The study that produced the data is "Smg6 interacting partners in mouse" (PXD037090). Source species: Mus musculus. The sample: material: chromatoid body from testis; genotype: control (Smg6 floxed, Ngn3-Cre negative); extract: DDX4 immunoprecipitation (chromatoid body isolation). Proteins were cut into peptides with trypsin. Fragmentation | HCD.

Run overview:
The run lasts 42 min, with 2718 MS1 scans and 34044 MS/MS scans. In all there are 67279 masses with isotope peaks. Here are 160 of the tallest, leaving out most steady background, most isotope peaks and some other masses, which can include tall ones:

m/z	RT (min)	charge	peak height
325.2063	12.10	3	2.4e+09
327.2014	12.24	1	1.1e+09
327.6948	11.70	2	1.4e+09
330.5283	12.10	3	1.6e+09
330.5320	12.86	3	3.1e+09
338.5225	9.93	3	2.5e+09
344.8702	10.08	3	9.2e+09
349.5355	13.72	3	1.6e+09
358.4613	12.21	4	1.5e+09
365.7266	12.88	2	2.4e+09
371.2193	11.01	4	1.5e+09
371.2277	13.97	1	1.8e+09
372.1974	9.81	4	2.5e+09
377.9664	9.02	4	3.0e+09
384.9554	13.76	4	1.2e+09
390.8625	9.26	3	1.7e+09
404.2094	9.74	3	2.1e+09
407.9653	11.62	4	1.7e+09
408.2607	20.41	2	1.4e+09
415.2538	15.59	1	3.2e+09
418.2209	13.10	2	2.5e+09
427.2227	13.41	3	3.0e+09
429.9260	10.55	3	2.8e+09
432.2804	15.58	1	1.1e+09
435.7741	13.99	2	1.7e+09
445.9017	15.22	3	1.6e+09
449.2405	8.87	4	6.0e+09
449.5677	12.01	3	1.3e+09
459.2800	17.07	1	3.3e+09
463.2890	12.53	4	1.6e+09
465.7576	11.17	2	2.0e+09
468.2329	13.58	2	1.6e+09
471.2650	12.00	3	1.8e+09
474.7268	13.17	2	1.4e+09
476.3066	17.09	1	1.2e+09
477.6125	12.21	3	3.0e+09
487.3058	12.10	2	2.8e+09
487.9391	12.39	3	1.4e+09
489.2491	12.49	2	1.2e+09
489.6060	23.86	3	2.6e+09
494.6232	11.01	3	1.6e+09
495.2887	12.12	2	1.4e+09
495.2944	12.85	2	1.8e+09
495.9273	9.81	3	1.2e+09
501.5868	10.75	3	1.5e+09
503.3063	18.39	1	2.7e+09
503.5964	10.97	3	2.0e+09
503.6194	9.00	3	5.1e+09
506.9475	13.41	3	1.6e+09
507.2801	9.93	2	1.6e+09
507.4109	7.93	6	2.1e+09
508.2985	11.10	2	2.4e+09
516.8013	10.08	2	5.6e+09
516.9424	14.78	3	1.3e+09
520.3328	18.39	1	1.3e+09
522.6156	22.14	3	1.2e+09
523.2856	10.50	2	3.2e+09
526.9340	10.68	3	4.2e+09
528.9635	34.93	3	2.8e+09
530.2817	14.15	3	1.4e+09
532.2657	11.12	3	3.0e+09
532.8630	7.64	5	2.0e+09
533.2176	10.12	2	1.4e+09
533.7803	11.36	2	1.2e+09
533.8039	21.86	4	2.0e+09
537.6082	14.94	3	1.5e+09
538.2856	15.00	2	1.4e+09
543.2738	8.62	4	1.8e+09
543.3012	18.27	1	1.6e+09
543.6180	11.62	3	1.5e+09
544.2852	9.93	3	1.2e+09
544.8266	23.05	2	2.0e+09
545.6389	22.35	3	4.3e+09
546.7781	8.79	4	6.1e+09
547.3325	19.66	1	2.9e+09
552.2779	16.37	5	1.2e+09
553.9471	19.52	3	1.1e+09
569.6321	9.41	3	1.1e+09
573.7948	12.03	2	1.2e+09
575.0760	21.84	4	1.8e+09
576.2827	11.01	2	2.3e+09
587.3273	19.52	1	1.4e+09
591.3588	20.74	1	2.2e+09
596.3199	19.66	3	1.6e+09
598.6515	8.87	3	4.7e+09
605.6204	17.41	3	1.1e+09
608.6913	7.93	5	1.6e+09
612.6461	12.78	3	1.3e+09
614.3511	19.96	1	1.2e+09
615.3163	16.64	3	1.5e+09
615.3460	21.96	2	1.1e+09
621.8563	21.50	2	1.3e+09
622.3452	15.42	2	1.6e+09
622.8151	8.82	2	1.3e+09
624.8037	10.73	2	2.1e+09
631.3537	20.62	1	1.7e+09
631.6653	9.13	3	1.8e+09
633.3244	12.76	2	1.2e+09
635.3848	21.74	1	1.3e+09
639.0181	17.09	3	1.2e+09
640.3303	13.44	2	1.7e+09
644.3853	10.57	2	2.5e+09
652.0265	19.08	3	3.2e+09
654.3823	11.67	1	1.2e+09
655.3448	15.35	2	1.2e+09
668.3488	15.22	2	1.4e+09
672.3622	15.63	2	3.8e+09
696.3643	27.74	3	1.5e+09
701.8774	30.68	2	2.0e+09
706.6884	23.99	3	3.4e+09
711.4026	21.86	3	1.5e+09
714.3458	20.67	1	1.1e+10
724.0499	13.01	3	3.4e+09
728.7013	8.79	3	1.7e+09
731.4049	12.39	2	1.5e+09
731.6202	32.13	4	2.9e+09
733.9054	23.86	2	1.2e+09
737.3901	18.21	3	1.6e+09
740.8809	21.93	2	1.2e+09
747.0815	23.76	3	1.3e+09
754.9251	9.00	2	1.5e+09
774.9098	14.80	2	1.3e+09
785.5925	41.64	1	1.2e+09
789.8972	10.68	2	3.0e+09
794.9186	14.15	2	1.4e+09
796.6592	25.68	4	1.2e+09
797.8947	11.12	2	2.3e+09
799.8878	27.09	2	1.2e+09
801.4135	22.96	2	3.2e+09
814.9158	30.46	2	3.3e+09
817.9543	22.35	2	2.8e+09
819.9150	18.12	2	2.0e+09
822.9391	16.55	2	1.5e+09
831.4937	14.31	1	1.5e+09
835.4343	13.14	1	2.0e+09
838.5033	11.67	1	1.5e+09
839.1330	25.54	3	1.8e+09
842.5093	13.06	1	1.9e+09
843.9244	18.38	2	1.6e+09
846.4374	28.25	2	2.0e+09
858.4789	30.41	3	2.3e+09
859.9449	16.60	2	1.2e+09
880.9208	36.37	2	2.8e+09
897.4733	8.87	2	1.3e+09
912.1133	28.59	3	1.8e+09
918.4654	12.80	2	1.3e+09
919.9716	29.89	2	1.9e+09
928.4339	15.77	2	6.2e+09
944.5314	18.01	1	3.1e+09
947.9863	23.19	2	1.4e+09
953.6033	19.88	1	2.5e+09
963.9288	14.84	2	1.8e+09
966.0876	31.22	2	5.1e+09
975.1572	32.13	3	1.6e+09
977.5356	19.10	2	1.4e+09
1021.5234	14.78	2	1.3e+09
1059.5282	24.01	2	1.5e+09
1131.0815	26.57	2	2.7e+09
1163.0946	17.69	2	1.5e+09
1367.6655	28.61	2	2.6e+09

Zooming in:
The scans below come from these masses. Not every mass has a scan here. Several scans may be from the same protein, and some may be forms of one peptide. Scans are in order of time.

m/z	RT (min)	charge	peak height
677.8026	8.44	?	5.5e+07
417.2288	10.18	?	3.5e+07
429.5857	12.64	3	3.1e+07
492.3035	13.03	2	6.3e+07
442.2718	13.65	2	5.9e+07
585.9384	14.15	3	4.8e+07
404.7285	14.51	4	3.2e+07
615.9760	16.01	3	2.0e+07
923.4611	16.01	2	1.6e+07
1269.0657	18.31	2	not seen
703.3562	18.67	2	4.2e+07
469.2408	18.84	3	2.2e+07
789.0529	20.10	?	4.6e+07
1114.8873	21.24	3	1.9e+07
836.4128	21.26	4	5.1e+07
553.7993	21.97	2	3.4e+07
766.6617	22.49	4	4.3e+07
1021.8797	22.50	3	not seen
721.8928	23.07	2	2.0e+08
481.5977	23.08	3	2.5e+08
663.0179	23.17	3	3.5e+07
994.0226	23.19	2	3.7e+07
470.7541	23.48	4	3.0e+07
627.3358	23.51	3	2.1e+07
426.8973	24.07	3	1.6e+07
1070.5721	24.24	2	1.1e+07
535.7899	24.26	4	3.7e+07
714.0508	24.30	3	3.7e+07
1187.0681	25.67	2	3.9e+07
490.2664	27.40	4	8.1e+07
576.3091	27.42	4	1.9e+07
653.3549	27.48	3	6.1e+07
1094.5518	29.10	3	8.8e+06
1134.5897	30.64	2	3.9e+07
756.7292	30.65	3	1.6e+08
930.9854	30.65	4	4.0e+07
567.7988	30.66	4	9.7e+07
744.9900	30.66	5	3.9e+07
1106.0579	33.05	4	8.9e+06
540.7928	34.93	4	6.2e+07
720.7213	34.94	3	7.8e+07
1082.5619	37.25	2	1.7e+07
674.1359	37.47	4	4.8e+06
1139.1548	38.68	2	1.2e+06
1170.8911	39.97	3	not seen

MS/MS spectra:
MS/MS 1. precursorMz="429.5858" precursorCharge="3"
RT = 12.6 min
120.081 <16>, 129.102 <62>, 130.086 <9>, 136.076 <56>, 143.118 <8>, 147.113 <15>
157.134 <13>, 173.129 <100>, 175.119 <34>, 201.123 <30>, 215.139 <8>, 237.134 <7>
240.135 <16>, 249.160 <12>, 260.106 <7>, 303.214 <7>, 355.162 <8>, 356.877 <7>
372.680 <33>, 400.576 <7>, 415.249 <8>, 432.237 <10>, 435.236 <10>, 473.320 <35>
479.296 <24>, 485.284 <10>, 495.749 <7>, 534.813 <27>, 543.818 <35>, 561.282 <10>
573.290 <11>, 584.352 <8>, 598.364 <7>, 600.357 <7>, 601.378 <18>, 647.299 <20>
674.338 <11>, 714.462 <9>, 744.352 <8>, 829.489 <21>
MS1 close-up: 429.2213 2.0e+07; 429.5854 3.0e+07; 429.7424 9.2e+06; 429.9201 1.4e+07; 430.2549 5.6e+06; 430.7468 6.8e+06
Call: SLEKDIQGLKR
Conf.: confident, 99%
Source protein: Cilia- and flagella-associated protein 57 (Cfap57, Q9D180)
Matched peaks:
173.129  a2
175.119  y1
201.123  b2
303.214  y2
400.576  y10³⁺
415.249  y7²⁺
473.320  y4
479.296  y8²⁺
534.813  y9-H2O²⁺
543.818  y9²⁺
573.290  b5
584.352  y5-NH3
600.357  y10²⁺
601.378  y5
714.462  y6
829.489  y7

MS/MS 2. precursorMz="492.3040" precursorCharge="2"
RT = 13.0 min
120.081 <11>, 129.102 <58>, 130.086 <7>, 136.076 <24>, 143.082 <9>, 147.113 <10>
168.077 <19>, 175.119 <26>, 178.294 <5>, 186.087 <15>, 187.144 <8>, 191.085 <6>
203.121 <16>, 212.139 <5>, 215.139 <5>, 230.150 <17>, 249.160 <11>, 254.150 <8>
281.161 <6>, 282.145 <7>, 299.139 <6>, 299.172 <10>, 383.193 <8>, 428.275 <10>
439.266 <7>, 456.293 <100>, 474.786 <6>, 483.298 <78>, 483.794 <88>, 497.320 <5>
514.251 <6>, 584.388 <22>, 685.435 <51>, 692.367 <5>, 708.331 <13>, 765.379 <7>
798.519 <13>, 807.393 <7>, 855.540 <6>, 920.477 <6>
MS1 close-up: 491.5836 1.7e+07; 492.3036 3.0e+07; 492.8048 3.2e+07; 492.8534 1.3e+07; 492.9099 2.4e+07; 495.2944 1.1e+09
Call: unassigned

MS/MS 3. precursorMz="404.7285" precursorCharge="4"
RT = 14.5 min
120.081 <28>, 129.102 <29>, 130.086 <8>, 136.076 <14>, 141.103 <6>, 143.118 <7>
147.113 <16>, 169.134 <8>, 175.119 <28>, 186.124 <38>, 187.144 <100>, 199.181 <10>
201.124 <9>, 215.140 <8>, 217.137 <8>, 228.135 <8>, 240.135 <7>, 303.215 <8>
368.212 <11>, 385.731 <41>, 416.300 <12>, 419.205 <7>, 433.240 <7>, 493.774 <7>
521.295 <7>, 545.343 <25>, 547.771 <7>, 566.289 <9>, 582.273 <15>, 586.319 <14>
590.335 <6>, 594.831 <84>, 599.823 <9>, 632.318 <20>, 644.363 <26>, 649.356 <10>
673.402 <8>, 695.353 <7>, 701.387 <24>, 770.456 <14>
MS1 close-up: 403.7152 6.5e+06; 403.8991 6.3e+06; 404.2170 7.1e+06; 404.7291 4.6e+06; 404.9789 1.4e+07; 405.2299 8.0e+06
Call: TINVFRDPQEIKR
Conf.: confident, 99%
Source protein: Dynein axonemal intermediate chain 2 (Dnai2, A2AC93)
Matched peaks:
120.081  F immonium
175.119  y1
187.144  a2
215.140  b2
228.135  IN internal
303.215  y2
385.731  y6²⁺
416.300  y3
419.205  FRD internal
521.295  y8²⁺
545.343  y4
586.319  y9-NH3²⁺
594.831  y9²⁺
644.363  y10²⁺
673.402  y5
701.387  y11²⁺
770.456  y6

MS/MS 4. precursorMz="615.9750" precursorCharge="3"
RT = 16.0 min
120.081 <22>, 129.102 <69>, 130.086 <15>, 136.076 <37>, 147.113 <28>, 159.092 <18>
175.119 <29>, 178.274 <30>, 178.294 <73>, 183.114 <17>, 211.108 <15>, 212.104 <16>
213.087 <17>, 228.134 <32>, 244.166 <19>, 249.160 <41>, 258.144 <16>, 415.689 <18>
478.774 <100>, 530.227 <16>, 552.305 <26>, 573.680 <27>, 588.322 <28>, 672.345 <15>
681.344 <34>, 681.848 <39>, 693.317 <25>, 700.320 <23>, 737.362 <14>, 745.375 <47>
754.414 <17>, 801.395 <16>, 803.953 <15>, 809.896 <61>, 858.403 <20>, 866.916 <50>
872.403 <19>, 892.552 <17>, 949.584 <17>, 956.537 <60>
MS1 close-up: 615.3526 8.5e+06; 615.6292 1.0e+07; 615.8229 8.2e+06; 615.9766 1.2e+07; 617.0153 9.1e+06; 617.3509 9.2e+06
Call: LNEQEETGRIIEMQR
Conf.: fairly confident, 90%
Source protein: Cilia- and flagella-associated protein 57 (Cfap57, Q9D180)
Matched peaks:
175.119  y1
211.108  b2-NH3
228.134  b2
552.305  y9²⁺
672.345  y11-H2O²⁺
681.344  y11²⁺
681.848  y11²⁺ iso1
745.375  y12²⁺
809.896  y13²⁺
858.403  y14-NH3²⁺
866.916  y14²⁺

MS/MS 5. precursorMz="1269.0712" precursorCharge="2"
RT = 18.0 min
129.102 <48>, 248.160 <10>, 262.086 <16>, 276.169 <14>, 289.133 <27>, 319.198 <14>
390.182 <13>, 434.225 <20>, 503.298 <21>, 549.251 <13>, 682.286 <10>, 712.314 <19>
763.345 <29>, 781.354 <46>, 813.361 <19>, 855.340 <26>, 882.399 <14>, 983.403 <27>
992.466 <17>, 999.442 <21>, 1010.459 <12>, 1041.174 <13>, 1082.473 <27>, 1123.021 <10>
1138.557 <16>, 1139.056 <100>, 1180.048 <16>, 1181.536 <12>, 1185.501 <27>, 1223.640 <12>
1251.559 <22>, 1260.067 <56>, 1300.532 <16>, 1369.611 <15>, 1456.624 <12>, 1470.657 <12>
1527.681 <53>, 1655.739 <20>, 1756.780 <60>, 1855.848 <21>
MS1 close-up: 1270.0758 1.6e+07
Call: EYTC[Carbamidomethyl]KVTQGTTSVVQSFNRGDC[Carbamidomethyl]
Conf.: confident, 99%
Matched peaks:
262.086  TC[Carbamidomethyl] internal
289.133  C[Carbamidomethyl]K internal
390.182  TC[Carbamidomethyl]K internal
682.286  b5
763.345  b6-H2O
781.354  b6
855.340  y7
882.399  b7
983.403  y8
992.466  y18²⁺
1010.459  b8
1082.473  y9
1123.021  y20²⁺
1180.048  b21²⁺
1181.536  y10
1251.559  b11-H2O
1260.067  precursor-H2O²⁺
1369.611  y12
1470.657  y13
1527.681  y14
1655.739  y15
1756.780  y16
1855.848  y17
Likely interfering peptide: VFKQYANDNGVDGEWTYDDATK, 2+, precursor 1268.57. Ions: y2 248.160, y3 319.198, y4 434.225, b4 503.298, y5 549.251, y6 712.314, y7 813.361, y8 999.442, y10 1185.501, y11 1300.532, y13 1456.624

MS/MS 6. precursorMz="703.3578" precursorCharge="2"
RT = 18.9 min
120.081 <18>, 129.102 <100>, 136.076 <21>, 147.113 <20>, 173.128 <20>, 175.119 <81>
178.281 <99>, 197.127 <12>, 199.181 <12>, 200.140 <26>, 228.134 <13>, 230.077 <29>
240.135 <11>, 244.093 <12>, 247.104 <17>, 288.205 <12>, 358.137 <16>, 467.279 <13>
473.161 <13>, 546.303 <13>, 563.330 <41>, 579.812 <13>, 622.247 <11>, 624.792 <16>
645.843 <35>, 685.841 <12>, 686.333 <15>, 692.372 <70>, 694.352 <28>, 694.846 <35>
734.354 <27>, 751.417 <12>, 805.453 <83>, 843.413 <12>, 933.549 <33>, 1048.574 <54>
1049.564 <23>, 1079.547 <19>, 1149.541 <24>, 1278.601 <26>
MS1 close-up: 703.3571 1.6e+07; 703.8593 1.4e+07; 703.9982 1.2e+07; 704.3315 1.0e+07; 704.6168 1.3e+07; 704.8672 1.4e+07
Call: DNQDKLEQFIR
Conf.: confident, 99%
Source protein: Glycerol-3-phosphate acyltransferase 2, mitochondrial (Gpat2, Q14DK4)
Matched peaks:
120.081  F immonium
175.119  y1
230.077  b2
244.093  QD internal
288.205  y2
358.137  b3
467.279  y7²⁺
473.161  b4
546.303  y4-NH3
563.330  y4
579.812  y9-H2O²⁺
645.843  y10²⁺
692.372  y5
694.352  precursor-H2O²⁺
694.846  precursor-NH3²⁺
805.453  y6
933.549  y7
1048.574  y8

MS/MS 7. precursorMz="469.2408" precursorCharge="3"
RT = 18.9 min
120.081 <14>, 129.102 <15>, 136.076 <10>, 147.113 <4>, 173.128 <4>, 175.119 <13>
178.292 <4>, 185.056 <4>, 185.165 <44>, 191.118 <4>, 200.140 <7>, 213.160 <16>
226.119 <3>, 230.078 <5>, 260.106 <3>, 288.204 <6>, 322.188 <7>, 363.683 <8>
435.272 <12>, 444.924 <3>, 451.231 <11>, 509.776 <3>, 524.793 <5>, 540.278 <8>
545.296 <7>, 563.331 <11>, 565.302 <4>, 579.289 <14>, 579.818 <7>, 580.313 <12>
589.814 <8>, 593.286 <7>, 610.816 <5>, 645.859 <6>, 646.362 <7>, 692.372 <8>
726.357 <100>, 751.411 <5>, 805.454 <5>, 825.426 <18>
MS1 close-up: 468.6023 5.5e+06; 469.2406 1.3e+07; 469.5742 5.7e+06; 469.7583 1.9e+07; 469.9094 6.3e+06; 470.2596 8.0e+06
The same neutral mass as scan 6, in a different charge state and at about the same time. Shared peaks include that scan's b2, y1, y2, y4, y5 and y6.
Call: DNQDKLEQFIR
Conf.: confident, 99%
Source protein: Glycerol-3-phosphate acyltransferase 2, mitochondrial (Gpat2, Q14DK4)
Matched peaks:
120.081  F immonium
175.119  y1
230.078  b2
288.204  y2
435.272  y3
524.793  y8²⁺
563.331  y4
579.818  y9-H2O²⁺
580.313  y9-NH3²⁺
692.372  y5
805.454  y6

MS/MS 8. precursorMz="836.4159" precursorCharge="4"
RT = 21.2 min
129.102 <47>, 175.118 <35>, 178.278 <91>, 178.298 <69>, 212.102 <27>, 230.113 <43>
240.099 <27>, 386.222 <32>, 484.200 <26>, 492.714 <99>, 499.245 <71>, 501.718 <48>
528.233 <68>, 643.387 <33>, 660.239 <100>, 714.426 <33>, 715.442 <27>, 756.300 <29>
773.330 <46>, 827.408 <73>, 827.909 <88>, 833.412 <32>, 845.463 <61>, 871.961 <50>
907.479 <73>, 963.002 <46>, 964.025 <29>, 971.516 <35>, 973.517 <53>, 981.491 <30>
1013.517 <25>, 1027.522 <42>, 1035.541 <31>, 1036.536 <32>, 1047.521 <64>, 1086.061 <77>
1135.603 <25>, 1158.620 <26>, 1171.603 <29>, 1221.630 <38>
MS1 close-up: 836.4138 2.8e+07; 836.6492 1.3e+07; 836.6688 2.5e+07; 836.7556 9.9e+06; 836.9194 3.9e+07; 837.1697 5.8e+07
Call: C[Carbamidomethyl]QNEQLQTAVTQQASQIQQHKDQYNLLK
Conf.: fairly confident, 90%
Source protein: General vesicular transport factor p115 (Uso1, Q9Z1Z0)
Matched peaks:
129.102  y1-H2O
660.239  b5
756.300  b6-NH3
773.330  b6
871.961  y14²⁺
907.479  y15²⁺
963.002  y16-NH3²⁺
971.516  y16²⁺
1035.541  y17²⁺
1086.061  y18²⁺
1135.603  y19²⁺
1158.620  y9
1221.630  y21²⁺

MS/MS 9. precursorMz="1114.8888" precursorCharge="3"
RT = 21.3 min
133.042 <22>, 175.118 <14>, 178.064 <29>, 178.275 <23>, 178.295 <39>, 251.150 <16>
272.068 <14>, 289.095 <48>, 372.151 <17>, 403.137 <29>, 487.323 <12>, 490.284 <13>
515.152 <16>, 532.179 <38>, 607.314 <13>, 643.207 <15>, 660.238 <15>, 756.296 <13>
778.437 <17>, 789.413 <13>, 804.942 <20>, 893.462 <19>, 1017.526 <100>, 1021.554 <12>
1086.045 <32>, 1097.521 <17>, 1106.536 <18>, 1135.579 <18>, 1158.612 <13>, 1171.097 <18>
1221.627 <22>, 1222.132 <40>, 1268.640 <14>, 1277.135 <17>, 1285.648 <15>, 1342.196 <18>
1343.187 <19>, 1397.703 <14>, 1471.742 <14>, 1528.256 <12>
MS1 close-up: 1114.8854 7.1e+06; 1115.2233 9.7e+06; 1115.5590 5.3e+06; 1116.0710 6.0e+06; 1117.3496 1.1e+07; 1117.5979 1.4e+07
Same neutral mass as scan 8, at another charge and at about the same time. Shared peaks include scan 8's b5, y9, y18²⁺, y19²⁺ and y21²⁺.
Call: C[Carbamidomethyl]QNEQLQTAVTQQASQIQQHKDQYNLLK
Conf.: confident, 99%
Source protein: General vesicular transport factor p115 (Uso1, Q9Z1Z0)
Matched peaks:
133.042  a1
272.068  b2-NH3
289.095  b2
403.137  b3
487.323  y4
515.152  b4-NH3
532.179  b4
643.207  b5-NH3
660.238  b5
756.296  b6-NH3
778.437  y6
893.462  y7
1021.554  y8
1086.045  y18²⁺
1135.579  y19²⁺
1158.612  y9
1171.097  y20²⁺
1221.627  y21²⁺
1222.132  y21²⁺ iso1
1268.640  y10-H2O
1277.135  y22-NH3²⁺
1285.648  y22²⁺
1342.196  y23²⁺
1397.703  y11-NH3

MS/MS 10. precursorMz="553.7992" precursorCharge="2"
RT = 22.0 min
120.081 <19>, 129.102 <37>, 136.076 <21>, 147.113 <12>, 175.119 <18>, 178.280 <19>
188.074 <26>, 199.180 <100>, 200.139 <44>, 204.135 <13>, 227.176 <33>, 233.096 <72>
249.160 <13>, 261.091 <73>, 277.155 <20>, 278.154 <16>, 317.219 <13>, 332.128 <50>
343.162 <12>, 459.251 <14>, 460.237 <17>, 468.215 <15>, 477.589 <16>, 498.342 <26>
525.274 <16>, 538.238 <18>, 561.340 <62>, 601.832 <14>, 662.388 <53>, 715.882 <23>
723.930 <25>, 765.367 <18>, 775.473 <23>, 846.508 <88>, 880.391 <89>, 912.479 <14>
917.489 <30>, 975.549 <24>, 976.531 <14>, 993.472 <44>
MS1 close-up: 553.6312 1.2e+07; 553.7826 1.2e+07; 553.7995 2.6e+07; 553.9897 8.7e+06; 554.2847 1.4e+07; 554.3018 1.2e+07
Call: MEAITPFLGK
Conf.: confident, 99%
Source protein: Glycerol-3-phosphate acyltransferase 2, mitochondrial (Gpat2, Q14DK4)
Matched peaks:
120.081  F immonium
129.102  y1-H2O
147.113  y1
204.135  y2
233.096  a2
261.091  b2
317.219  y3
332.128  b3
561.340  y5
662.388  y6
775.473  y7
846.508  y8
975.549  y9
Likely interfering peptide: ILDNLMEMK, 2+, precursor 553.78. Ions: b2 227.176, y2 278.154, y4 538.238, y6 765.367, y7 880.391, y8 993.472

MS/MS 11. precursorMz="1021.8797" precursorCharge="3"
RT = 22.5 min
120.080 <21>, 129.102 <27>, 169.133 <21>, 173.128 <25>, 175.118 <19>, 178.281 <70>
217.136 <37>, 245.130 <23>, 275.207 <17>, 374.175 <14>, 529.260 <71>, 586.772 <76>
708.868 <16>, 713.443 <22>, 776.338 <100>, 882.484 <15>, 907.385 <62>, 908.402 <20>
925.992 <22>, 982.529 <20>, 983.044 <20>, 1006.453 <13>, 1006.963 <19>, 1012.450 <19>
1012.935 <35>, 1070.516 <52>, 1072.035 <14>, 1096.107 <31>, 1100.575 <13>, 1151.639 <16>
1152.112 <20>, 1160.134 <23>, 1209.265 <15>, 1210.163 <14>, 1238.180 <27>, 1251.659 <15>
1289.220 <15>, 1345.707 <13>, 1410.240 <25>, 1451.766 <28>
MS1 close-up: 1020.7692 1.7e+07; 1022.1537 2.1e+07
Call: IMENTGVQNLLSGRVPGAAGEGQAPELVKK
Conf.: fairly confident, 90%
Source protein: Glycerol-3-phosphate acyltransferase 2, mitochondrial (Gpat2, Q14DK4)
Matched peaks:
129.102  y1-H2O
217.136  a2
245.130  b2
275.207  y2
374.175  b3
713.443  y6
882.484  y18²⁺
925.992  y19²⁺
982.529  y20²⁺
1096.107  y22²⁺
1151.639  y23-NH3²⁺
1160.134  y23²⁺
1238.180  y25²⁺
1345.707  y27²⁺
1410.240  y28²⁺
1451.766  y15

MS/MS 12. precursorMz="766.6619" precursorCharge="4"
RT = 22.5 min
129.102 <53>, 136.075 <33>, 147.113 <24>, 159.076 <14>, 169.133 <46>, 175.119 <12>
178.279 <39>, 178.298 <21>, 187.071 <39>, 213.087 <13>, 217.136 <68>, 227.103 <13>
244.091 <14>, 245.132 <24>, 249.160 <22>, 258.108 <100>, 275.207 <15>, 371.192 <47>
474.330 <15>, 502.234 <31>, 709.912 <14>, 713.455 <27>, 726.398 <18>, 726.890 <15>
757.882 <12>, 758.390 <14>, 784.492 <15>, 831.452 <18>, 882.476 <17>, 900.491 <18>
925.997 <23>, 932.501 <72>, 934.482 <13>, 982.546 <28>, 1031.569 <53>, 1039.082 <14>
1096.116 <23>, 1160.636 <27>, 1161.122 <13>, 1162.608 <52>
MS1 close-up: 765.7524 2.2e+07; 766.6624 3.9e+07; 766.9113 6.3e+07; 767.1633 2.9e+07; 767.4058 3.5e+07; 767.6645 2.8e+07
The same neutral mass as scan 11, at another charge and at about the same time. The peaks in common include that scan's b2, y2, y6, y19²⁺, y20²⁺ and y22²⁺.
Call: IMENTGVQNLLSGRVPGAAGEGQAPELVKK
Conf.: fairly confident, 90%
Source protein: Glycerol-3-phosphate acyltransferase 2, mitochondrial (Gpat2, Q14DK4)
Matched peaks:
129.102  y1-H2O
147.113  y1
217.136  a2
244.091  GEG internal
245.132  b2
275.207  y2
713.455  y6
726.398  y15²⁺
784.492  y7
925.997  y19²⁺
982.546  y20²⁺
1039.082  y21²⁺
1096.116  y22²⁺
Likely interfering peptide: DAALMVTNDGATILK, 2+, precursor 766.90. Ions: b2 187.071, b3 258.108, b4 371.192, y4 474.330, b5 502.234, y8 831.452, y9 932.501, y10 1031.569, y11 1162.608

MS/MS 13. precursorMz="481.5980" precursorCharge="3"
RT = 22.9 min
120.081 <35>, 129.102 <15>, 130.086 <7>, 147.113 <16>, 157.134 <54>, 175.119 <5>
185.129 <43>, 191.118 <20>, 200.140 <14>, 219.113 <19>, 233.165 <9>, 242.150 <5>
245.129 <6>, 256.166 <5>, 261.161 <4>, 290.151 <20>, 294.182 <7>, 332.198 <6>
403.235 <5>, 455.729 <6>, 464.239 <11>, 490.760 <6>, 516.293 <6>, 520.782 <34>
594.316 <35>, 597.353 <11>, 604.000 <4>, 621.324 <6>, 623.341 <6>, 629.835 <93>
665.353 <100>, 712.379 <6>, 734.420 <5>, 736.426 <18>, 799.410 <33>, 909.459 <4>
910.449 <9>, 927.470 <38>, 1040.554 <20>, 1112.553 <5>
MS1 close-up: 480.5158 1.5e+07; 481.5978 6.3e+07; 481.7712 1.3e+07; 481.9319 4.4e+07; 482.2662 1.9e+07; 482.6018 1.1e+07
Call: IAAFLQSDRFFK
Conf.: confident, 99%
Source protein: Glutathione S-transferase Mu 5 (Gstm5, P48774)
Matched peaks:
120.081  F immonium
129.102  y1-H2O
130.086  y1-NH3
147.113  y1
157.134  a2
185.129  b2
191.118  AF-CO internal
219.113  AF internal
233.165  FL-CO internal
242.150  LQ internal
256.166  b3
261.161  FL internal
290.151  AAF internal
294.182  y2
332.198  AFL internal
403.235  b4
455.729  y7-NH3²⁺
464.239  y7²⁺
520.782  y8²⁺
594.316  y9²⁺
597.353  y4
621.324  y10-NH3²⁺
629.835  y10²⁺
665.353  y11²⁺
712.379  y5
799.410  y6
909.459  y7-H2O
910.449  y7-NH3
927.470  y7
1040.554  y8

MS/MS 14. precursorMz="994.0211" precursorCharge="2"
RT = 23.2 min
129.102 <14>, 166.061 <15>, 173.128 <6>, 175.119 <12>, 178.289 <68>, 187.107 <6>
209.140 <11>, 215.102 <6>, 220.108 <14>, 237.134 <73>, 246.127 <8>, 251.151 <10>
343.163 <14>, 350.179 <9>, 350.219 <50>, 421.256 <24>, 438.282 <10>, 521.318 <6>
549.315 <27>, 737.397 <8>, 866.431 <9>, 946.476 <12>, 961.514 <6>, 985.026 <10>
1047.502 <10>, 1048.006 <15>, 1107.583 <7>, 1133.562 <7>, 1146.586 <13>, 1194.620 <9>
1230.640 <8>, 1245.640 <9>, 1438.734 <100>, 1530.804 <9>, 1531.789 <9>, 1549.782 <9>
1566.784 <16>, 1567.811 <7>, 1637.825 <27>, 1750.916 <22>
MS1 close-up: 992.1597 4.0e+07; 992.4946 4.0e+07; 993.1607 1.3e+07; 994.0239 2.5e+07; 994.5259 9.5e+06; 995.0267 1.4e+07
Call: VHLAQPFSLQEYTINAR
Conf.: confident, 99%
Source protein: Glycerol-3-phosphate acyltransferase 2, mitochondrial (Gpat2, Q14DK4)
Matched peaks:
175.119  y1
209.140  a2
237.134  b2
251.151  HL internal
350.219  b3
421.256  b4
521.318  a5
549.315  b5
737.397  y6
866.431  y7
985.026  precursor-H2O²⁺
1107.583  y9
1194.620  y10
1438.734  y12
1549.782  y13-NH3
1566.784  y13
1637.825  y14
1750.916  y15

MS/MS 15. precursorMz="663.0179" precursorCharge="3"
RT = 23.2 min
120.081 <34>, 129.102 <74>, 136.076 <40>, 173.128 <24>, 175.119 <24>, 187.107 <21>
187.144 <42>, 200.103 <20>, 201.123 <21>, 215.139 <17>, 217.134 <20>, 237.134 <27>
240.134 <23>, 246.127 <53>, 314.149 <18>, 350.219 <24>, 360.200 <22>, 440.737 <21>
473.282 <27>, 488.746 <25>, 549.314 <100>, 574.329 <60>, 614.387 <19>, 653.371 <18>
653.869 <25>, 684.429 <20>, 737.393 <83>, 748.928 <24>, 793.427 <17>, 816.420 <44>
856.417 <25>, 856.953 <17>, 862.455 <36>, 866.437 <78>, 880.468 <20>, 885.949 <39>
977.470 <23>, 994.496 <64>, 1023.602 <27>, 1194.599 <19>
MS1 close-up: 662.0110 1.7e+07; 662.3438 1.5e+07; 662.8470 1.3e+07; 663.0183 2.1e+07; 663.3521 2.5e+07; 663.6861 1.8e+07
Same neutral mass as scan 14, at another charge and at about the same time. The peaks in common include that scan's b2, b3, b5, y1, y6 and y7.
Call: VHLAQPFSLQEYTINAR
Conf.: confident, 99%
Source protein: Glycerol-3-phosphate acyltransferase 2, mitochondrial (Gpat2, Q14DK4)
Matched peaks:
120.081  F immonium
136.076  Y immonium
173.128  SL-CO internal
175.119  y1
187.144  TI-CO internal
200.103  AQ internal
201.123  SL internal
215.139  TI internal
237.134  b2
350.219  b3
360.200  y3
440.737  b8²⁺
473.282  y4
488.746  y8-H2O²⁺
549.314  b5
574.329  y5
737.393  y6
793.427  b7
862.455  b8-H2O
866.437  y7
880.468  b8
977.470  y8-NH3
994.496  y8

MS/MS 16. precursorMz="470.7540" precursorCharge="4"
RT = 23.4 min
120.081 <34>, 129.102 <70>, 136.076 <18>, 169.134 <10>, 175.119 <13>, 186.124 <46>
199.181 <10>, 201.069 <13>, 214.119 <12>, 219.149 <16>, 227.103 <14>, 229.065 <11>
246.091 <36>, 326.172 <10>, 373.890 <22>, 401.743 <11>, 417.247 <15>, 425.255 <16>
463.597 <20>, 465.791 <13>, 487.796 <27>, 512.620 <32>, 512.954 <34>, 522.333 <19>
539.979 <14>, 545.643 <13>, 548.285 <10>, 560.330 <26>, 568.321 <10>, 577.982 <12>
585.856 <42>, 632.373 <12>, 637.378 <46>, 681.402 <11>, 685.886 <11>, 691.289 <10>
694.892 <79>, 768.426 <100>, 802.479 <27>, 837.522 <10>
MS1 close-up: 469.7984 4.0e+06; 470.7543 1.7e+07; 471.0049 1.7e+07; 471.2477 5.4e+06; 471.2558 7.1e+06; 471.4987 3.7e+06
Call: MNVFDTELKGLSKIER
Conf.: confident, 99%
Source protein: Sarcoplasmic/endoplasmic reticulum calcium ATPase 2 (Atp2a2, O55143)
Matched peaks:
120.081  F immonium
175.119  y1
186.124  KG internal
214.119  NV internal
229.065  b2-NH3
246.091  b2
401.743  y7²⁺
417.247  y3
425.255  y11³⁺
463.597  y12³⁺
465.791  y8²⁺
512.620  y13³⁺
512.954  y13³⁺ iso1
522.333  y9²⁺
545.643  y14³⁺
632.373  y5
637.378  y11²⁺
685.886  y12-H2O²⁺
694.892  y12²⁺
768.426  y13²⁺
802.479  y7

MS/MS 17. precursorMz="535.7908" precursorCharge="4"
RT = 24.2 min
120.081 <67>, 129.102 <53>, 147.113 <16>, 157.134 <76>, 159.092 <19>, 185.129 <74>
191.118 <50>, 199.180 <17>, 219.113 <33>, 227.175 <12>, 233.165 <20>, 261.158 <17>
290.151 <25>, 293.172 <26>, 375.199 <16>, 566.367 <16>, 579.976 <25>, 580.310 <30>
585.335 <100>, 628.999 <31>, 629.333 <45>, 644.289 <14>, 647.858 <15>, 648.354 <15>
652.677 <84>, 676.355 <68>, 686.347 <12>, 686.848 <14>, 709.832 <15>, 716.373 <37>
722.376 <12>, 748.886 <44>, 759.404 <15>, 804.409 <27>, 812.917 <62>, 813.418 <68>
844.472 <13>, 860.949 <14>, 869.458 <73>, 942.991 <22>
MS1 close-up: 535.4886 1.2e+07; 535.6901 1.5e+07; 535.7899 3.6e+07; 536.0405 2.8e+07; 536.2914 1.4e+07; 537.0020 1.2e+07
Compared with scan 13, this peptide measures about 697.36 Da heavier. Shared peaks include that scan's b2 and y1. Shifted by that mass, divided by the ion's charge: scan 13's y7²⁺ to 812.917 (y13²⁺ here), y8²⁺ to 869.458 (y14²⁺ here), y9²⁺ to 942.991 (y15²⁺ here).
Call: IAAFLQSDRFFKMPINNK
Conf.: confident, 99%
Source protein: Glutathione S-transferase Mu 5 (Gstm5, P48774)
Matched peaks:
120.081  F immonium
129.102  y1-H2O
147.113  y1
157.134  a2
185.129  b2
191.118  AF-CO internal
219.113  AF internal
261.158  y2
290.151  AAF internal
293.172  y5²⁺
375.199  y3
579.976  y14³⁺
580.310  y14³⁺ iso1
585.335  y5
628.999  y15³⁺
629.333  y15³⁺ iso1
647.858  y10²⁺
648.354  y10²⁺ iso1
652.677  y16³⁺
676.355  y17³⁺
716.373  y6
748.886  y12²⁺
804.409  y13-NH3²⁺
812.917  y13²⁺
813.418  y13²⁺ iso1
844.472  y7
860.949  y14-NH3²⁺
869.458  y14²⁺
942.991  y15²⁺

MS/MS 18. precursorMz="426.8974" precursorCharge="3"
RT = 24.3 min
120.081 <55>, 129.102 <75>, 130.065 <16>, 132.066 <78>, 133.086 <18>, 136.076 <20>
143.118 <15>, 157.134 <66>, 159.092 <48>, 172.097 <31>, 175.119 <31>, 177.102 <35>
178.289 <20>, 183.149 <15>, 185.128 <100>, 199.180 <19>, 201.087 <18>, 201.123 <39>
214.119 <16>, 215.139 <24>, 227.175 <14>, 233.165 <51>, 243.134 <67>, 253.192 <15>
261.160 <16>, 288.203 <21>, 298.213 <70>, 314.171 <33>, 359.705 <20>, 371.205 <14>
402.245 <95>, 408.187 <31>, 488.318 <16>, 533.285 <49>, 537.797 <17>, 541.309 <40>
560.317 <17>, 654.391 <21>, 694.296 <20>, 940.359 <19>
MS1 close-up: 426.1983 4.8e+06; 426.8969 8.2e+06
Call: GFKLNWMNLR
Conf.: confident, 99%
Source protein: Retinal rod rhodopsin-sensitive cGMP 3',5'-cyclic phosphodiesterase subunit delta (Pde6d, O55057)
Matched peaks:
120.081  F immonium
159.092  W immonium
175.119  y1
177.102  a2
288.203  y2
402.245  y3
533.285  y4
537.797  y8²⁺
560.317  b5

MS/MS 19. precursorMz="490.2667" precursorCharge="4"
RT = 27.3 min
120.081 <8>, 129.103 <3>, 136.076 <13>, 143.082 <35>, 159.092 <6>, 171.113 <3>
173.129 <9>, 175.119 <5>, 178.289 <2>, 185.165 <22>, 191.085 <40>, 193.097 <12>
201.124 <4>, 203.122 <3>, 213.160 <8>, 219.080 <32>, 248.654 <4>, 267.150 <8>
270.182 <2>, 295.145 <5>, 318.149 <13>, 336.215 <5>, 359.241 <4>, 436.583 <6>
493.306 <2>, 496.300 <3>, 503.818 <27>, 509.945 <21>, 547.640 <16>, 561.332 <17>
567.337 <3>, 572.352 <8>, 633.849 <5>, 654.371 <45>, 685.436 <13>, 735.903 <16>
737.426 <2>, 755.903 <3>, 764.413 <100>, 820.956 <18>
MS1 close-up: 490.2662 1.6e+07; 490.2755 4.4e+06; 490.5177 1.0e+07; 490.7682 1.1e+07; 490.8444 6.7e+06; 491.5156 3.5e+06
Call: SMVLGYWDIRGLAHAIR
Conf.: confident, 99%
Source protein: Glutathione S-transferase Mu 5 (Gstm5, P48774)
Matched peaks:
136.076  Y immonium
159.092  W immonium
171.113  LG internal
175.119  y1
185.165  VL-CO internal
191.085  a2
213.160  VL internal
219.080  b2
248.654  y4²⁺
270.182  VLG internal
318.149  b3
336.215  y9³⁺
359.241  y3
436.583  y11³⁺
496.300  y4
503.818  y9²⁺
509.945  y13³⁺
547.640  y14³⁺
561.332  y10²⁺
567.337  y5
654.371  y11²⁺
735.903  y12²⁺
755.903  y13-NH3²⁺
764.413  y13²⁺
820.956  y14²⁺

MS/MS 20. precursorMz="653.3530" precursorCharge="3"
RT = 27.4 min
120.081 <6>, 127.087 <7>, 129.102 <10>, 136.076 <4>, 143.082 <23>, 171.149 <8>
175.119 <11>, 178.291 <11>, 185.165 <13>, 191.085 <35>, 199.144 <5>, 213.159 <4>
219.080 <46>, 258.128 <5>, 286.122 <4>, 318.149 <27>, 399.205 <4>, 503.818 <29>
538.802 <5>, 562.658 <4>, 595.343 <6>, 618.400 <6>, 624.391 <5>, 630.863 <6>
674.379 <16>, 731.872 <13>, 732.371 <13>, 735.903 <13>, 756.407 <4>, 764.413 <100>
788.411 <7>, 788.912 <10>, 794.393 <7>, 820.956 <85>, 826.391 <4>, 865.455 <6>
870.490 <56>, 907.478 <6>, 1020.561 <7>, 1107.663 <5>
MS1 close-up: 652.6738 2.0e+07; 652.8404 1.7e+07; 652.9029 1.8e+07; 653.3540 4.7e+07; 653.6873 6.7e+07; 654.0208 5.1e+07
Same neutral mass as scan 19, in a different charge state and at about the same time. Shared peaks include scan 19's b2, b3, y1, y9²⁺, y12²⁺, y13²⁺ and y14²⁺.
Call: SMVLGYWDIRGLAHAIR
Conf.: fairly confident, 90%
Source protein: Glutathione S-transferase Mu 5 (Gstm5, P48774)
Matched peaks:
136.076  Y immonium
175.119  y1
185.165  VL-CO internal
191.085  a2
213.159  VL internal
219.080  b2
318.149  b3
503.818  y9²⁺
735.903  y12²⁺
764.413  y13²⁺
820.956  y14²⁺
870.490  y15²⁺

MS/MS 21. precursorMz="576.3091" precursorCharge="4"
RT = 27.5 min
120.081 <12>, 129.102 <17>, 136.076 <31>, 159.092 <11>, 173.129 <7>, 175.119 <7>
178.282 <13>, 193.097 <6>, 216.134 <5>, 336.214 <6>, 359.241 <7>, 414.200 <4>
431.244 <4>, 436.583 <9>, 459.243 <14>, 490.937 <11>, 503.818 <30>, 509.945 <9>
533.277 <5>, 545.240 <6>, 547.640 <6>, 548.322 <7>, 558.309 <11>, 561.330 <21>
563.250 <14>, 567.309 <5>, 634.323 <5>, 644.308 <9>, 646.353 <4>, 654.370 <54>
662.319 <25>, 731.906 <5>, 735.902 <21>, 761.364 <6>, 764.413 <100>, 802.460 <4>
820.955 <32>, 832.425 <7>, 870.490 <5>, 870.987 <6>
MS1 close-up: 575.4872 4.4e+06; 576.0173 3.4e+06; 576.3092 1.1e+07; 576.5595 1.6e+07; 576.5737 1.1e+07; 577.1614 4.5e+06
Against scan 19, the neutral mass is about 344.17 Da heavier. Shared peaks include that scan's y10²⁺, y11²⁺, y11³⁺, y12²⁺, y13²⁺, y13³⁺, y14²⁺ and y14³⁺. Shifted by that mass: scan 19's b2 to 563.250 (b5 here), b3 to 662.319 (b6 here).
Call: [Acetyl]-SSKSMVLGYWDIRGLAHAIR
Conf.: fairly confident, 90%
Source protein: Glutathione S-transferase Mu 5 (Gstm5, P48774)
Matched peaks:
136.076  Y immonium
159.092  W immonium
175.119  y1
216.134  SK internal
336.214  y9³⁺
359.241  y3
414.200  b4-H2O
436.583  y11³⁺
490.937  y12³⁺
503.818  y9²⁺
509.945  y13³⁺
545.240  b5-H2O
547.640  y14³⁺
561.330  y10²⁺
563.250  b5
634.323  a6
644.308  b6-H2O
654.370  y11²⁺
662.319  b6
735.902  y12²⁺
764.413  y13²⁺
820.955  y14²⁺
832.425  b8
870.490  y15²⁺
870.987  y15²⁺ iso1

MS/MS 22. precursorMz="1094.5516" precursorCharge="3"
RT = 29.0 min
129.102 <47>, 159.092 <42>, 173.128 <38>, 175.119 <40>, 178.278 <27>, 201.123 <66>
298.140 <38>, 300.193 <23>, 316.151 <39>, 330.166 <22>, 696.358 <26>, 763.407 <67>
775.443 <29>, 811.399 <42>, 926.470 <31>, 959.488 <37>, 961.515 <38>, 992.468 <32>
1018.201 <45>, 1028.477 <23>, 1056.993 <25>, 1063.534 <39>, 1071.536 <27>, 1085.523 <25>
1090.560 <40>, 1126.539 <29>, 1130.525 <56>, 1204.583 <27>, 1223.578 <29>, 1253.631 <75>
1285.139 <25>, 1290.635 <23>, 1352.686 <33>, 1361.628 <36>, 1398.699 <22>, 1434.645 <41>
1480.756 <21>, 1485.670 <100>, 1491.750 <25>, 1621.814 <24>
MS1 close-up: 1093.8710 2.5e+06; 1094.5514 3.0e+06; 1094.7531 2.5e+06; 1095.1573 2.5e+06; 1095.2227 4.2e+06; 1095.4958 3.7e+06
Call: SLVWNLDDSKLVSAGTDGAVYEWNLSTGKR
Conf.: fairly confident, 90%
Source protein: Cilia- and flagella-associated protein 57 (Cfap57, Q9D180)
Matched peaks:
159.092  W immonium
173.128  a2
175.119  y1
201.123  b2
300.193  b3
775.443  y7
811.399  b7-NH3
961.515  y8
1090.560  y9
1253.631  y10
1285.139  y24²⁺
1352.686  y11
1398.699  y26²⁺
1480.756  y13
1491.750  y27²⁺

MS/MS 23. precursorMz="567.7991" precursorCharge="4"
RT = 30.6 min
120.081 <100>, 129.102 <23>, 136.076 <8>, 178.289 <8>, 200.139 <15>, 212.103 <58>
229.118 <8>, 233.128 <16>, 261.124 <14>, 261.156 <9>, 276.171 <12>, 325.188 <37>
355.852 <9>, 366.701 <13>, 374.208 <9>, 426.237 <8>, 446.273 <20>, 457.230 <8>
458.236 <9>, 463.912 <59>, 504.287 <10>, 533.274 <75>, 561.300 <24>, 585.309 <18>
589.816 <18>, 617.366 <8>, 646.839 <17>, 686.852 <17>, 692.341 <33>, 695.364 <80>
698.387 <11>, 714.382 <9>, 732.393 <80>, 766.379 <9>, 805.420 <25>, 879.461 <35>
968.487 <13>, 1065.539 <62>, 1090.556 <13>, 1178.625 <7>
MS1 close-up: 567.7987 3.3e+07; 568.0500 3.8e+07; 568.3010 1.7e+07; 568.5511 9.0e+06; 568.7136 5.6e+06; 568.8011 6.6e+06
Call: FKLDLDFPNLPYLMDGKNK
Conf.: confident, 99%
Source protein: Glutathione S-transferase Mu 5 (Gstm5, P48774)
Matched peaks:
120.081  F immonium
129.102  y1-H2O
136.076  Y immonium
212.103  PN internal
229.118  LD internal
233.128  PY-CO internal
261.124  PY internal
261.156  y2
276.171  b2
325.188  PNL internal
355.852  y9³⁺
366.701  b6²⁺
374.208  LPY internal
446.273  y4
457.230  LDLD internal
463.912  y12³⁺
504.287  b4
533.274  y9²⁺
561.300  y5
589.816  y10²⁺
617.366  b5
646.839  y11²⁺
686.852  y12-NH3²⁺
692.341  y6
695.364  y12²⁺
698.387  PNLPYL internal
714.382  b6-H2O
732.393  b6
805.420  y7
879.461  b7
968.487  y8
1065.539  y9
1090.556  b9
1178.625  y10

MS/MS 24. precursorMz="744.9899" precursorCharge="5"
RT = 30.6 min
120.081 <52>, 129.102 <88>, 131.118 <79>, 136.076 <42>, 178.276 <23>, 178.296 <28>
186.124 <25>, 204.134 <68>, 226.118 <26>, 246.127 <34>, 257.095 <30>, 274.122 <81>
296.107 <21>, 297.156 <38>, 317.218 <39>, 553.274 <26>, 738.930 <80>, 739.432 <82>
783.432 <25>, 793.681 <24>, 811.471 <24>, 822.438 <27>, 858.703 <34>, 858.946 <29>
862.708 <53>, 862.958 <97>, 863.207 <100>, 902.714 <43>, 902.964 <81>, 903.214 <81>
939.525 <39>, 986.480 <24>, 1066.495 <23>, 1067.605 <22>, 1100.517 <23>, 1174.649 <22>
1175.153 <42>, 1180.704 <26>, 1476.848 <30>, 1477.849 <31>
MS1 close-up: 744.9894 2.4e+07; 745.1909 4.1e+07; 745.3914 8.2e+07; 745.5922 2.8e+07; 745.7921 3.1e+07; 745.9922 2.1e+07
Call: LC[Carbamidomethyl]YNSNHENLKPQYLEQLPAQLKQFSLFLGK
Conf.: fairly confident, 90%
Source protein: Glutathione S-transferase Mu 5 (Gstm5, P48774)
Matched peaks:
120.081  F immonium
129.102  y1-H2O
136.076  Y immonium
186.124  y2-H2O
204.134  y2
246.127  a2
274.122  b2
297.156  PAQ internal
317.218  y3
738.930  y13²⁺
739.432  y13²⁺ iso1
783.432  y20³⁺
811.471  y7
939.525  y8
1066.495  b17²⁺
1067.605  y9
1174.649  y20²⁺
1175.153  y20²⁺ iso1
1180.704  y10
1476.848  y13
1477.849  y13 iso1

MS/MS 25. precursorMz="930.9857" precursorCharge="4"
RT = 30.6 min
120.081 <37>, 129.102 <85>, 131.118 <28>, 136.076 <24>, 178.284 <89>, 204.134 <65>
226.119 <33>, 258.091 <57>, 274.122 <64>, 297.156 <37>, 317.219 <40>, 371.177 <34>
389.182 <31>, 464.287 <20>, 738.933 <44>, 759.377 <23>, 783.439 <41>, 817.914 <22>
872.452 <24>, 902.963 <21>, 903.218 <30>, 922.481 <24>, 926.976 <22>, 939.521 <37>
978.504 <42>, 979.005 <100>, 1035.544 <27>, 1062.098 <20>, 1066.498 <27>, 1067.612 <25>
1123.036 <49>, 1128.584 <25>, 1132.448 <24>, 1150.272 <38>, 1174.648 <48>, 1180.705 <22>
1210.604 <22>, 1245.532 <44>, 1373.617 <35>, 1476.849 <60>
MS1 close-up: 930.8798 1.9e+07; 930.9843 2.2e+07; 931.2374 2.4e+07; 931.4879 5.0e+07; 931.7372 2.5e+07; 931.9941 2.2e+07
Same neutral mass as scan 24, at another charge and at about the same time. Shared peaks include that scan's y3, y8, y9, y10, y13, y13²⁺, y20²⁺ and y20³⁺.
Call: LC[Carbamidomethyl]YNSNHENLKPQYLEQLPAQLKQFSLFLGK
Conf.: fairly confident, 90%
Source protein: Glutathione S-transferase Mu 5 (Gstm5, P48774)
Matched peaks:
120.081  F immonium
129.102  y1-H2O
136.076  Y immonium
204.134  y2
226.119  PQ internal
274.122  b2
297.156  PAQ internal
317.219  y3
389.182  PQY internal
464.287  y4
738.933  y13²⁺
783.439  y20³⁺
939.521  y8
1062.098  y18²⁺
1066.498  b17²⁺
1067.612  y9
1123.036  b18²⁺
1132.448  b9
1174.648  y20²⁺
1180.705  y10
1245.532  b10
1373.617  b11
1476.849  y13

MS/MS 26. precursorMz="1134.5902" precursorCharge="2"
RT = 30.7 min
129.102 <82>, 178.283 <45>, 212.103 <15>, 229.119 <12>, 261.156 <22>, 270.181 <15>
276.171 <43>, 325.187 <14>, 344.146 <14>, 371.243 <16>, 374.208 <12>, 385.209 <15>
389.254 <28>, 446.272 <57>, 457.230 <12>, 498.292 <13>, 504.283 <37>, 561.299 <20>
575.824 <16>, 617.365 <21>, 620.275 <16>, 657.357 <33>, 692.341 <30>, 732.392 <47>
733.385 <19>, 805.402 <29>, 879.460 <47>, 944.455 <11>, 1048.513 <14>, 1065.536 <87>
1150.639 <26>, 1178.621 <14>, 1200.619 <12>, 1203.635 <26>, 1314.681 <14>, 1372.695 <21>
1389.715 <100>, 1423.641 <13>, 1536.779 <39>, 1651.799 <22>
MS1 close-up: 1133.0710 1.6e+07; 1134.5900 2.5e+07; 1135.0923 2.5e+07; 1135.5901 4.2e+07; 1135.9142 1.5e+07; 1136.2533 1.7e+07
Same neutral mass as scan 23, in a different charge state and at about the same time. The peaks in common include that scan's b6, b7, y2, y4, y5, y6, y9 and y10.
Call: FKLDLDFPNLPYLMDGKNK
Conf.: confident, 98%
Source protein: Glutathione S-transferase Mu 5 (Gstm5, P48774)
Matched peaks:
129.102  y1-H2O
212.103  PN internal
229.119  LD internal
261.156  y2
276.171  b2
325.187  PNL internal
344.146  DLD internal
371.243  b3-H2O
374.208  LPY internal
389.254  b3
446.272  y4
457.230  LDLD internal
504.283  b4
561.299  y5
617.365  b5
620.275  PYLMD internal
692.341  y6
732.392  b6
879.460  b7
1048.513  y9-NH3
1065.536  y9
1178.621  y10
1203.635  b10
1372.695  y12-NH3
1389.715  y12
1536.779  y13
1651.799  y14

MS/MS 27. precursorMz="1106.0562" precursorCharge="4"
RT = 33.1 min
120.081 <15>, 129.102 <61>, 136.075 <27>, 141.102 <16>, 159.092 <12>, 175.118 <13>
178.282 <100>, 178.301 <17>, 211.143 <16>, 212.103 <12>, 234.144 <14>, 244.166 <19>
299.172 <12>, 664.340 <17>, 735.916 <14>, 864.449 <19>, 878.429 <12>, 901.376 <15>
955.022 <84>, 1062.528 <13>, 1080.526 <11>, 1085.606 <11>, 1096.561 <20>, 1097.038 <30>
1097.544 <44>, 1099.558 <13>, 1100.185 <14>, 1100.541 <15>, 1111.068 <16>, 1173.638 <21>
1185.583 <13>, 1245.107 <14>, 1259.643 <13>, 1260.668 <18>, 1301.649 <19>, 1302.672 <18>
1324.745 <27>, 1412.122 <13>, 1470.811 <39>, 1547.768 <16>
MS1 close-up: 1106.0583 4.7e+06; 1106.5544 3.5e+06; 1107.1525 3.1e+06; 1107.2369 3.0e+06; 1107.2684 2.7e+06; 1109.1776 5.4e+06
Call: APMSMNYDSYIWDLENPNRPEIALKPLSPLVTLEYNPK selected as M+2
Conf.: doubtful, 35%
Lower-ranked matches: APMSMN[Deamidated]YDSYIWDLENPNRPEIALKPLSPLVTLEYNPK selected as M+1 (doubtful, 10%); APMSMNYDSYIWDLEN[Deamidated]PNRPEIALKPLSPLVTLEYNPK selected as M+1 (doubtful, 5%); APMSMNYDSYIWDLENPN[Deamidated]RPEIALKPLSPLVTLEYNPK selected as M+1 (doubtful, 5%)
The extra dalton could be deamidation or an isotope peak.
Source protein: Dynein axonemal intermediate chain 2 (Dnai2, A2AC93), if the peptide is right
Matched peaks, assuming the first:
129.102  y1-H2O
136.075  Y immonium
141.102  a2
159.092  W immonium
244.166  y2
735.916  y13²⁺
864.449  y7
1173.638  y10
1260.668  y11
1470.811  y13

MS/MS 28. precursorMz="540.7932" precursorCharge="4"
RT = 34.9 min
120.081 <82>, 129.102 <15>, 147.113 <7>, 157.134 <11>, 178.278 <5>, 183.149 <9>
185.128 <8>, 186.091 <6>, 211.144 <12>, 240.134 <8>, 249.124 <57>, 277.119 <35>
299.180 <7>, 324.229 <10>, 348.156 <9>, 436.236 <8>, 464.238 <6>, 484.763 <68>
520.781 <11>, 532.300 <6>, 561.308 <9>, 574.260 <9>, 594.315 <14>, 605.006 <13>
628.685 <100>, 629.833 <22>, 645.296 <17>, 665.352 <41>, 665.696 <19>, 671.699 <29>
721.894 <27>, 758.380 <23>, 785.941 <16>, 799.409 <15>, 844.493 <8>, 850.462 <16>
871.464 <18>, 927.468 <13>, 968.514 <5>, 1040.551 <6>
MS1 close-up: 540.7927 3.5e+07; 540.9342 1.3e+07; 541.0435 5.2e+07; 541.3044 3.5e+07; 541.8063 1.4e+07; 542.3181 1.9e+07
Compared with scan 13, the neutral mass is about 717.37 Da heavier. Shared peaks include that scan's y6, y7, y7²⁺, y8, y8²⁺, y9²⁺, y10²⁺ and y11²⁺.
Call: FEALEKIAAFLQSDRFFK
Conf.: confident, 99%
Source protein: Glutathione S-transferase Mu 5 (Gstm5, P48774)
Matched peaks:
120.081  F immonium
129.102  y1-H2O
147.113  y1
157.134  AL-CO internal
185.128  AL internal
249.124  a2
277.119  b2
299.180  y4²⁺
348.156  b3
464.238  y7²⁺
520.781  y8²⁺
594.315  y9²⁺
605.006  y15³⁺
628.685  y16³⁺
629.833  y10²⁺
665.352  y11²⁺
671.699  y17³⁺
721.894  y12²⁺
785.941  y13²⁺
799.409  y6
850.462  y14²⁺
927.468  y7
1040.551  y8

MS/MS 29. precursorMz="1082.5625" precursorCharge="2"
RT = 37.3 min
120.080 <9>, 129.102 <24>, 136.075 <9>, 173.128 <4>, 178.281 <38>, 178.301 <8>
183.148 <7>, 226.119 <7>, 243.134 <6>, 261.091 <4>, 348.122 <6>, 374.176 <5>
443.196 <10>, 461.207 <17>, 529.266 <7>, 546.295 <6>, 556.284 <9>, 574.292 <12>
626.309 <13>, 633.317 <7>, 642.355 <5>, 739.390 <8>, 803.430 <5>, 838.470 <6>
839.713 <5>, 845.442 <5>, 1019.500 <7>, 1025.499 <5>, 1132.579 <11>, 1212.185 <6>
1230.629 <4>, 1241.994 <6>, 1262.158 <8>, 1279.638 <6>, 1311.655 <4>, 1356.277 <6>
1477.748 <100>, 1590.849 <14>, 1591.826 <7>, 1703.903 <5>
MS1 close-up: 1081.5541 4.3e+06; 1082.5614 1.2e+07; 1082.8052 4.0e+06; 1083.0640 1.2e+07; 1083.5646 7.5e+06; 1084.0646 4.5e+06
Call: LSMELLPTFLSEAVGAC[Carbamidomethyl]AVR
Conf.: fairly confident, 90%
Source protein: Glycerol-3-phosphate acyltransferase 2, mitochondrial (Gpat2, Q14DK4)
Matched peaks:
120.080  F immonium
173.128  a2
243.134  EL internal
261.091  ME internal
348.122  SME internal
374.176  MEL internal
443.196  b4-H2O
461.207  b4
546.295  a5
556.284  b5-H2O
574.292  b5
633.317  y6
739.390  y14²⁺
803.430  y8
1019.500  y10
1132.579  y11
1279.638  y12
1477.748  y14
1590.849  y15
1703.903  y16

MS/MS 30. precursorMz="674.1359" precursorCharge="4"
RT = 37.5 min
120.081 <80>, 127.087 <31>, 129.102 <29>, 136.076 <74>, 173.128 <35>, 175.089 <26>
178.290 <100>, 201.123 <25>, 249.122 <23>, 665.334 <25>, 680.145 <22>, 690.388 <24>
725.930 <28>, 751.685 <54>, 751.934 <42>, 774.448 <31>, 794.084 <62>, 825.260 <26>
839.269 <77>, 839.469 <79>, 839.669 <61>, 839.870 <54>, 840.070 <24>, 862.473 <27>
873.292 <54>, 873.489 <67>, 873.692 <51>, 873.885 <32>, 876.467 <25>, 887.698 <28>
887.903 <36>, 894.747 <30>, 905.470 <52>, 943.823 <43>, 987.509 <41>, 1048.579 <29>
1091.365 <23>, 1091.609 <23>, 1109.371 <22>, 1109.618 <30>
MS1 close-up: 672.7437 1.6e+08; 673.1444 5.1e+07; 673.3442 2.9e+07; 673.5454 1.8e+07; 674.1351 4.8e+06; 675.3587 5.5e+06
Call: none found

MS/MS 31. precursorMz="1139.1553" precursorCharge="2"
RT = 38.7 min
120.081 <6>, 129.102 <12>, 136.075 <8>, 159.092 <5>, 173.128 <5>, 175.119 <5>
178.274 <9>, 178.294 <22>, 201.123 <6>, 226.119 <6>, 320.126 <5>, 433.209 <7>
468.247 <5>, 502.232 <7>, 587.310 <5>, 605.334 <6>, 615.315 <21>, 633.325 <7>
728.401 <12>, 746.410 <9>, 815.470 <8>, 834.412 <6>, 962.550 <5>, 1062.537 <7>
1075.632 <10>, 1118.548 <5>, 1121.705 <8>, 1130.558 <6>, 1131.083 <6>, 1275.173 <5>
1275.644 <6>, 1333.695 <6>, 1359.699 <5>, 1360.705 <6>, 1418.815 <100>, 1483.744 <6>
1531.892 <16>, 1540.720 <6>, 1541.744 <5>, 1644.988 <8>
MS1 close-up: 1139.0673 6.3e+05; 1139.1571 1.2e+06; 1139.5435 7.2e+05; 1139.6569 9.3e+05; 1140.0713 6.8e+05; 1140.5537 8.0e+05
Call: SLLDGFLLPFVLFSQGLGVVR
Conf.: fairly confident, 90%
Source protein: Glycerol-3-phosphate acyltransferase 2, mitochondrial (Gpat2, Q14DK4)
Matched peaks:
120.081  F immonium
173.128  a2
175.119  y1
201.123  b2
320.126  DGF internal
433.209  LDGF internal
468.247  b5-H2O
605.334  a6
615.315  b6-H2O
633.325  b6
728.401  b7-H2O
746.410  b7
815.470  y8
962.550  y9
1075.632  y10
1418.815  y13
1531.892  y14
1644.988  y15

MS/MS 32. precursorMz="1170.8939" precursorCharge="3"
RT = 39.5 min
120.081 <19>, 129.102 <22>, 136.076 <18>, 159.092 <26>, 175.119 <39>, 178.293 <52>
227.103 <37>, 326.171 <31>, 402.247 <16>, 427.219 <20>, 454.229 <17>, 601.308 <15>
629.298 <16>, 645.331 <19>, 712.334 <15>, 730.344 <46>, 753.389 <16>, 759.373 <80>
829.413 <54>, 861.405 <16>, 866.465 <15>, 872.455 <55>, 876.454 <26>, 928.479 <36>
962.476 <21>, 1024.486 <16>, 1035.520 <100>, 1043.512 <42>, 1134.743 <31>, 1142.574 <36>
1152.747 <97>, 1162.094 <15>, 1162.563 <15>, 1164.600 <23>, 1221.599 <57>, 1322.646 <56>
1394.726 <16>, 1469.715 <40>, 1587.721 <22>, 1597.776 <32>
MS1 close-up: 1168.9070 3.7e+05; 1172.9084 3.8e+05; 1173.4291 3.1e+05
Call: not identified

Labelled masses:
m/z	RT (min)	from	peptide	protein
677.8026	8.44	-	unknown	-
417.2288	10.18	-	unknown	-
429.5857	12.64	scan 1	SLEKDIQGLKR	Cfap57
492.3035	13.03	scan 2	unknown	-
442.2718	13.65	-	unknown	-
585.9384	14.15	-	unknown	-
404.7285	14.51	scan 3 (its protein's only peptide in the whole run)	TINVFRDPQEIKR	Dnai2 (rests on one peptide)
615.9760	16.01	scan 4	LNEQEETGRIIEMQR	Cfap57
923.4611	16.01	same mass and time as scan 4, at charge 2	LNEQEETGRIIEMQR	Cfap57
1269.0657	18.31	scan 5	EYTC[Carbamidomethyl]KVTQGTTSVVQSFNRGDC[Carbamidomethyl]	-
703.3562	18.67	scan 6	DNQDKLEQFIR	Gpat2
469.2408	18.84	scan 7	DNQDKLEQFIR	Gpat2
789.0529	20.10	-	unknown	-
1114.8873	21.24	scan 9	C[Carbamidomethyl]QNEQLQTAVTQQASQIQQHKDQYNLLK	Uso1
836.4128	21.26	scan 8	C[Carbamidomethyl]QNEQLQTAVTQQASQIQQHKDQYNLLK	Uso1
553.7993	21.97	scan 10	MEAITPFLGK	Gpat2
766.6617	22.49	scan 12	IMENTGVQNLLSGRVPGAAGEGQAPELVKK	Gpat2
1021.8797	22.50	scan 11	IMENTGVQNLLSGRVPGAAGEGQAPELVKK	Gpat2
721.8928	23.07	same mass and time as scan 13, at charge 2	IAAFLQSDRFFK	Gstm5
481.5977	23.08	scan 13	IAAFLQSDRFFK	Gstm5
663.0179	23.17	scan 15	VHLAQPFSLQEYTINAR	Gpat2
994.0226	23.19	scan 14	VHLAQPFSLQEYTINAR	Gpat2
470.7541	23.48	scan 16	MNVFDTELKGLSKIER	Atp2a2
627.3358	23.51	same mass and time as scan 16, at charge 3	MNVFDTELKGLSKIER	Atp2a2
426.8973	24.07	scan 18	GFKLNWMNLR	Pde6d
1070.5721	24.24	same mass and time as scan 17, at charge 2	IAAFLQSDRFFKMPINNK	Gstm5
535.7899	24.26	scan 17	IAAFLQSDRFFKMPINNK	Gstm5
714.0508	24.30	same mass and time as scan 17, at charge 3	IAAFLQSDRFFKMPINNK	Gstm5
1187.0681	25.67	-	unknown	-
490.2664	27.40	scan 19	SMVLGYWDIRGLAHAIR	Gstm5
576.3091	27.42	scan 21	[Acetyl]-SSKSMVLGYWDIRGLAHAIR	Gstm5
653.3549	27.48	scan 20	SMVLGYWDIRGLAHAIR	Gstm5
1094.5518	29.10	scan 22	SLVWNLDDSKLVSAGTDGAVYEWNLSTGKR	Cfap57
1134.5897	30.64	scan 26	FKLDLDFPNLPYLMDGKNK	Gstm5
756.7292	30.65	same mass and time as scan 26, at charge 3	FKLDLDFPNLPYLMDGKNK	Gstm5
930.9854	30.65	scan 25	LC[Carbamidomethyl]YNSNHENLKPQYLEQLPAQLKQFSLFLGK	Gstm5
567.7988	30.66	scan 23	FKLDLDFPNLPYLMDGKNK	Gstm5
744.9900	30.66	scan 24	LC[Carbamidomethyl]YNSNHENLKPQYLEQLPAQLKQFSLFLGK	Gstm5
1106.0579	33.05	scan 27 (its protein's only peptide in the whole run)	APMSMNYDSYIWDLENPNRPEIALKPLSPLVTLEYNPK selected as M+2 (only a guess)	Dnai2, if the peptide is right (rests on one peptide)
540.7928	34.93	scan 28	FEALEKIAAFLQSDRFFK	Gstm5
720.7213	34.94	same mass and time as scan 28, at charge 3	FEALEKIAAFLQSDRFFK	Gstm5
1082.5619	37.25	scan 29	LSMELLPTFLSEAVGAC[Carbamidomethyl]AVR	Gpat2
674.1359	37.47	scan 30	unknown	-
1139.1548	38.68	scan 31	SLLDGFLLPFVLFSQGLGVVR	Gpat2
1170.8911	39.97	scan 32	unknown	-

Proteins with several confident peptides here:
- Scans 1, 4 and 22: 3 peptides of Cilia- and flagella-associated protein 57 (Cfap57, Q9D180). These scans cover residues 516-545, 932-942 and 1193-1207 of its 1249 residues.
- Scans 6, 7, 10, 11, 12, 14, 15, 29 and 31: 6 peptides of Glycerol-3-phosphate acyltransferase 2, mitochondrial (Gpat2, Q14DK4). These scans cover residues 33-42, 114-143, 207-227, 376-392, 548-567 and 786-796 of its 801 residues.
- Scans 13, 17, 19, 20, 21, 23, 24, 25, 26 and 28: 7 peptides of Glutathione S-transferase Mu 5 (Gstm5, P48774). These scans cover residues 2-21, 54-72, 117-147 and 191-214 of its 224 residues.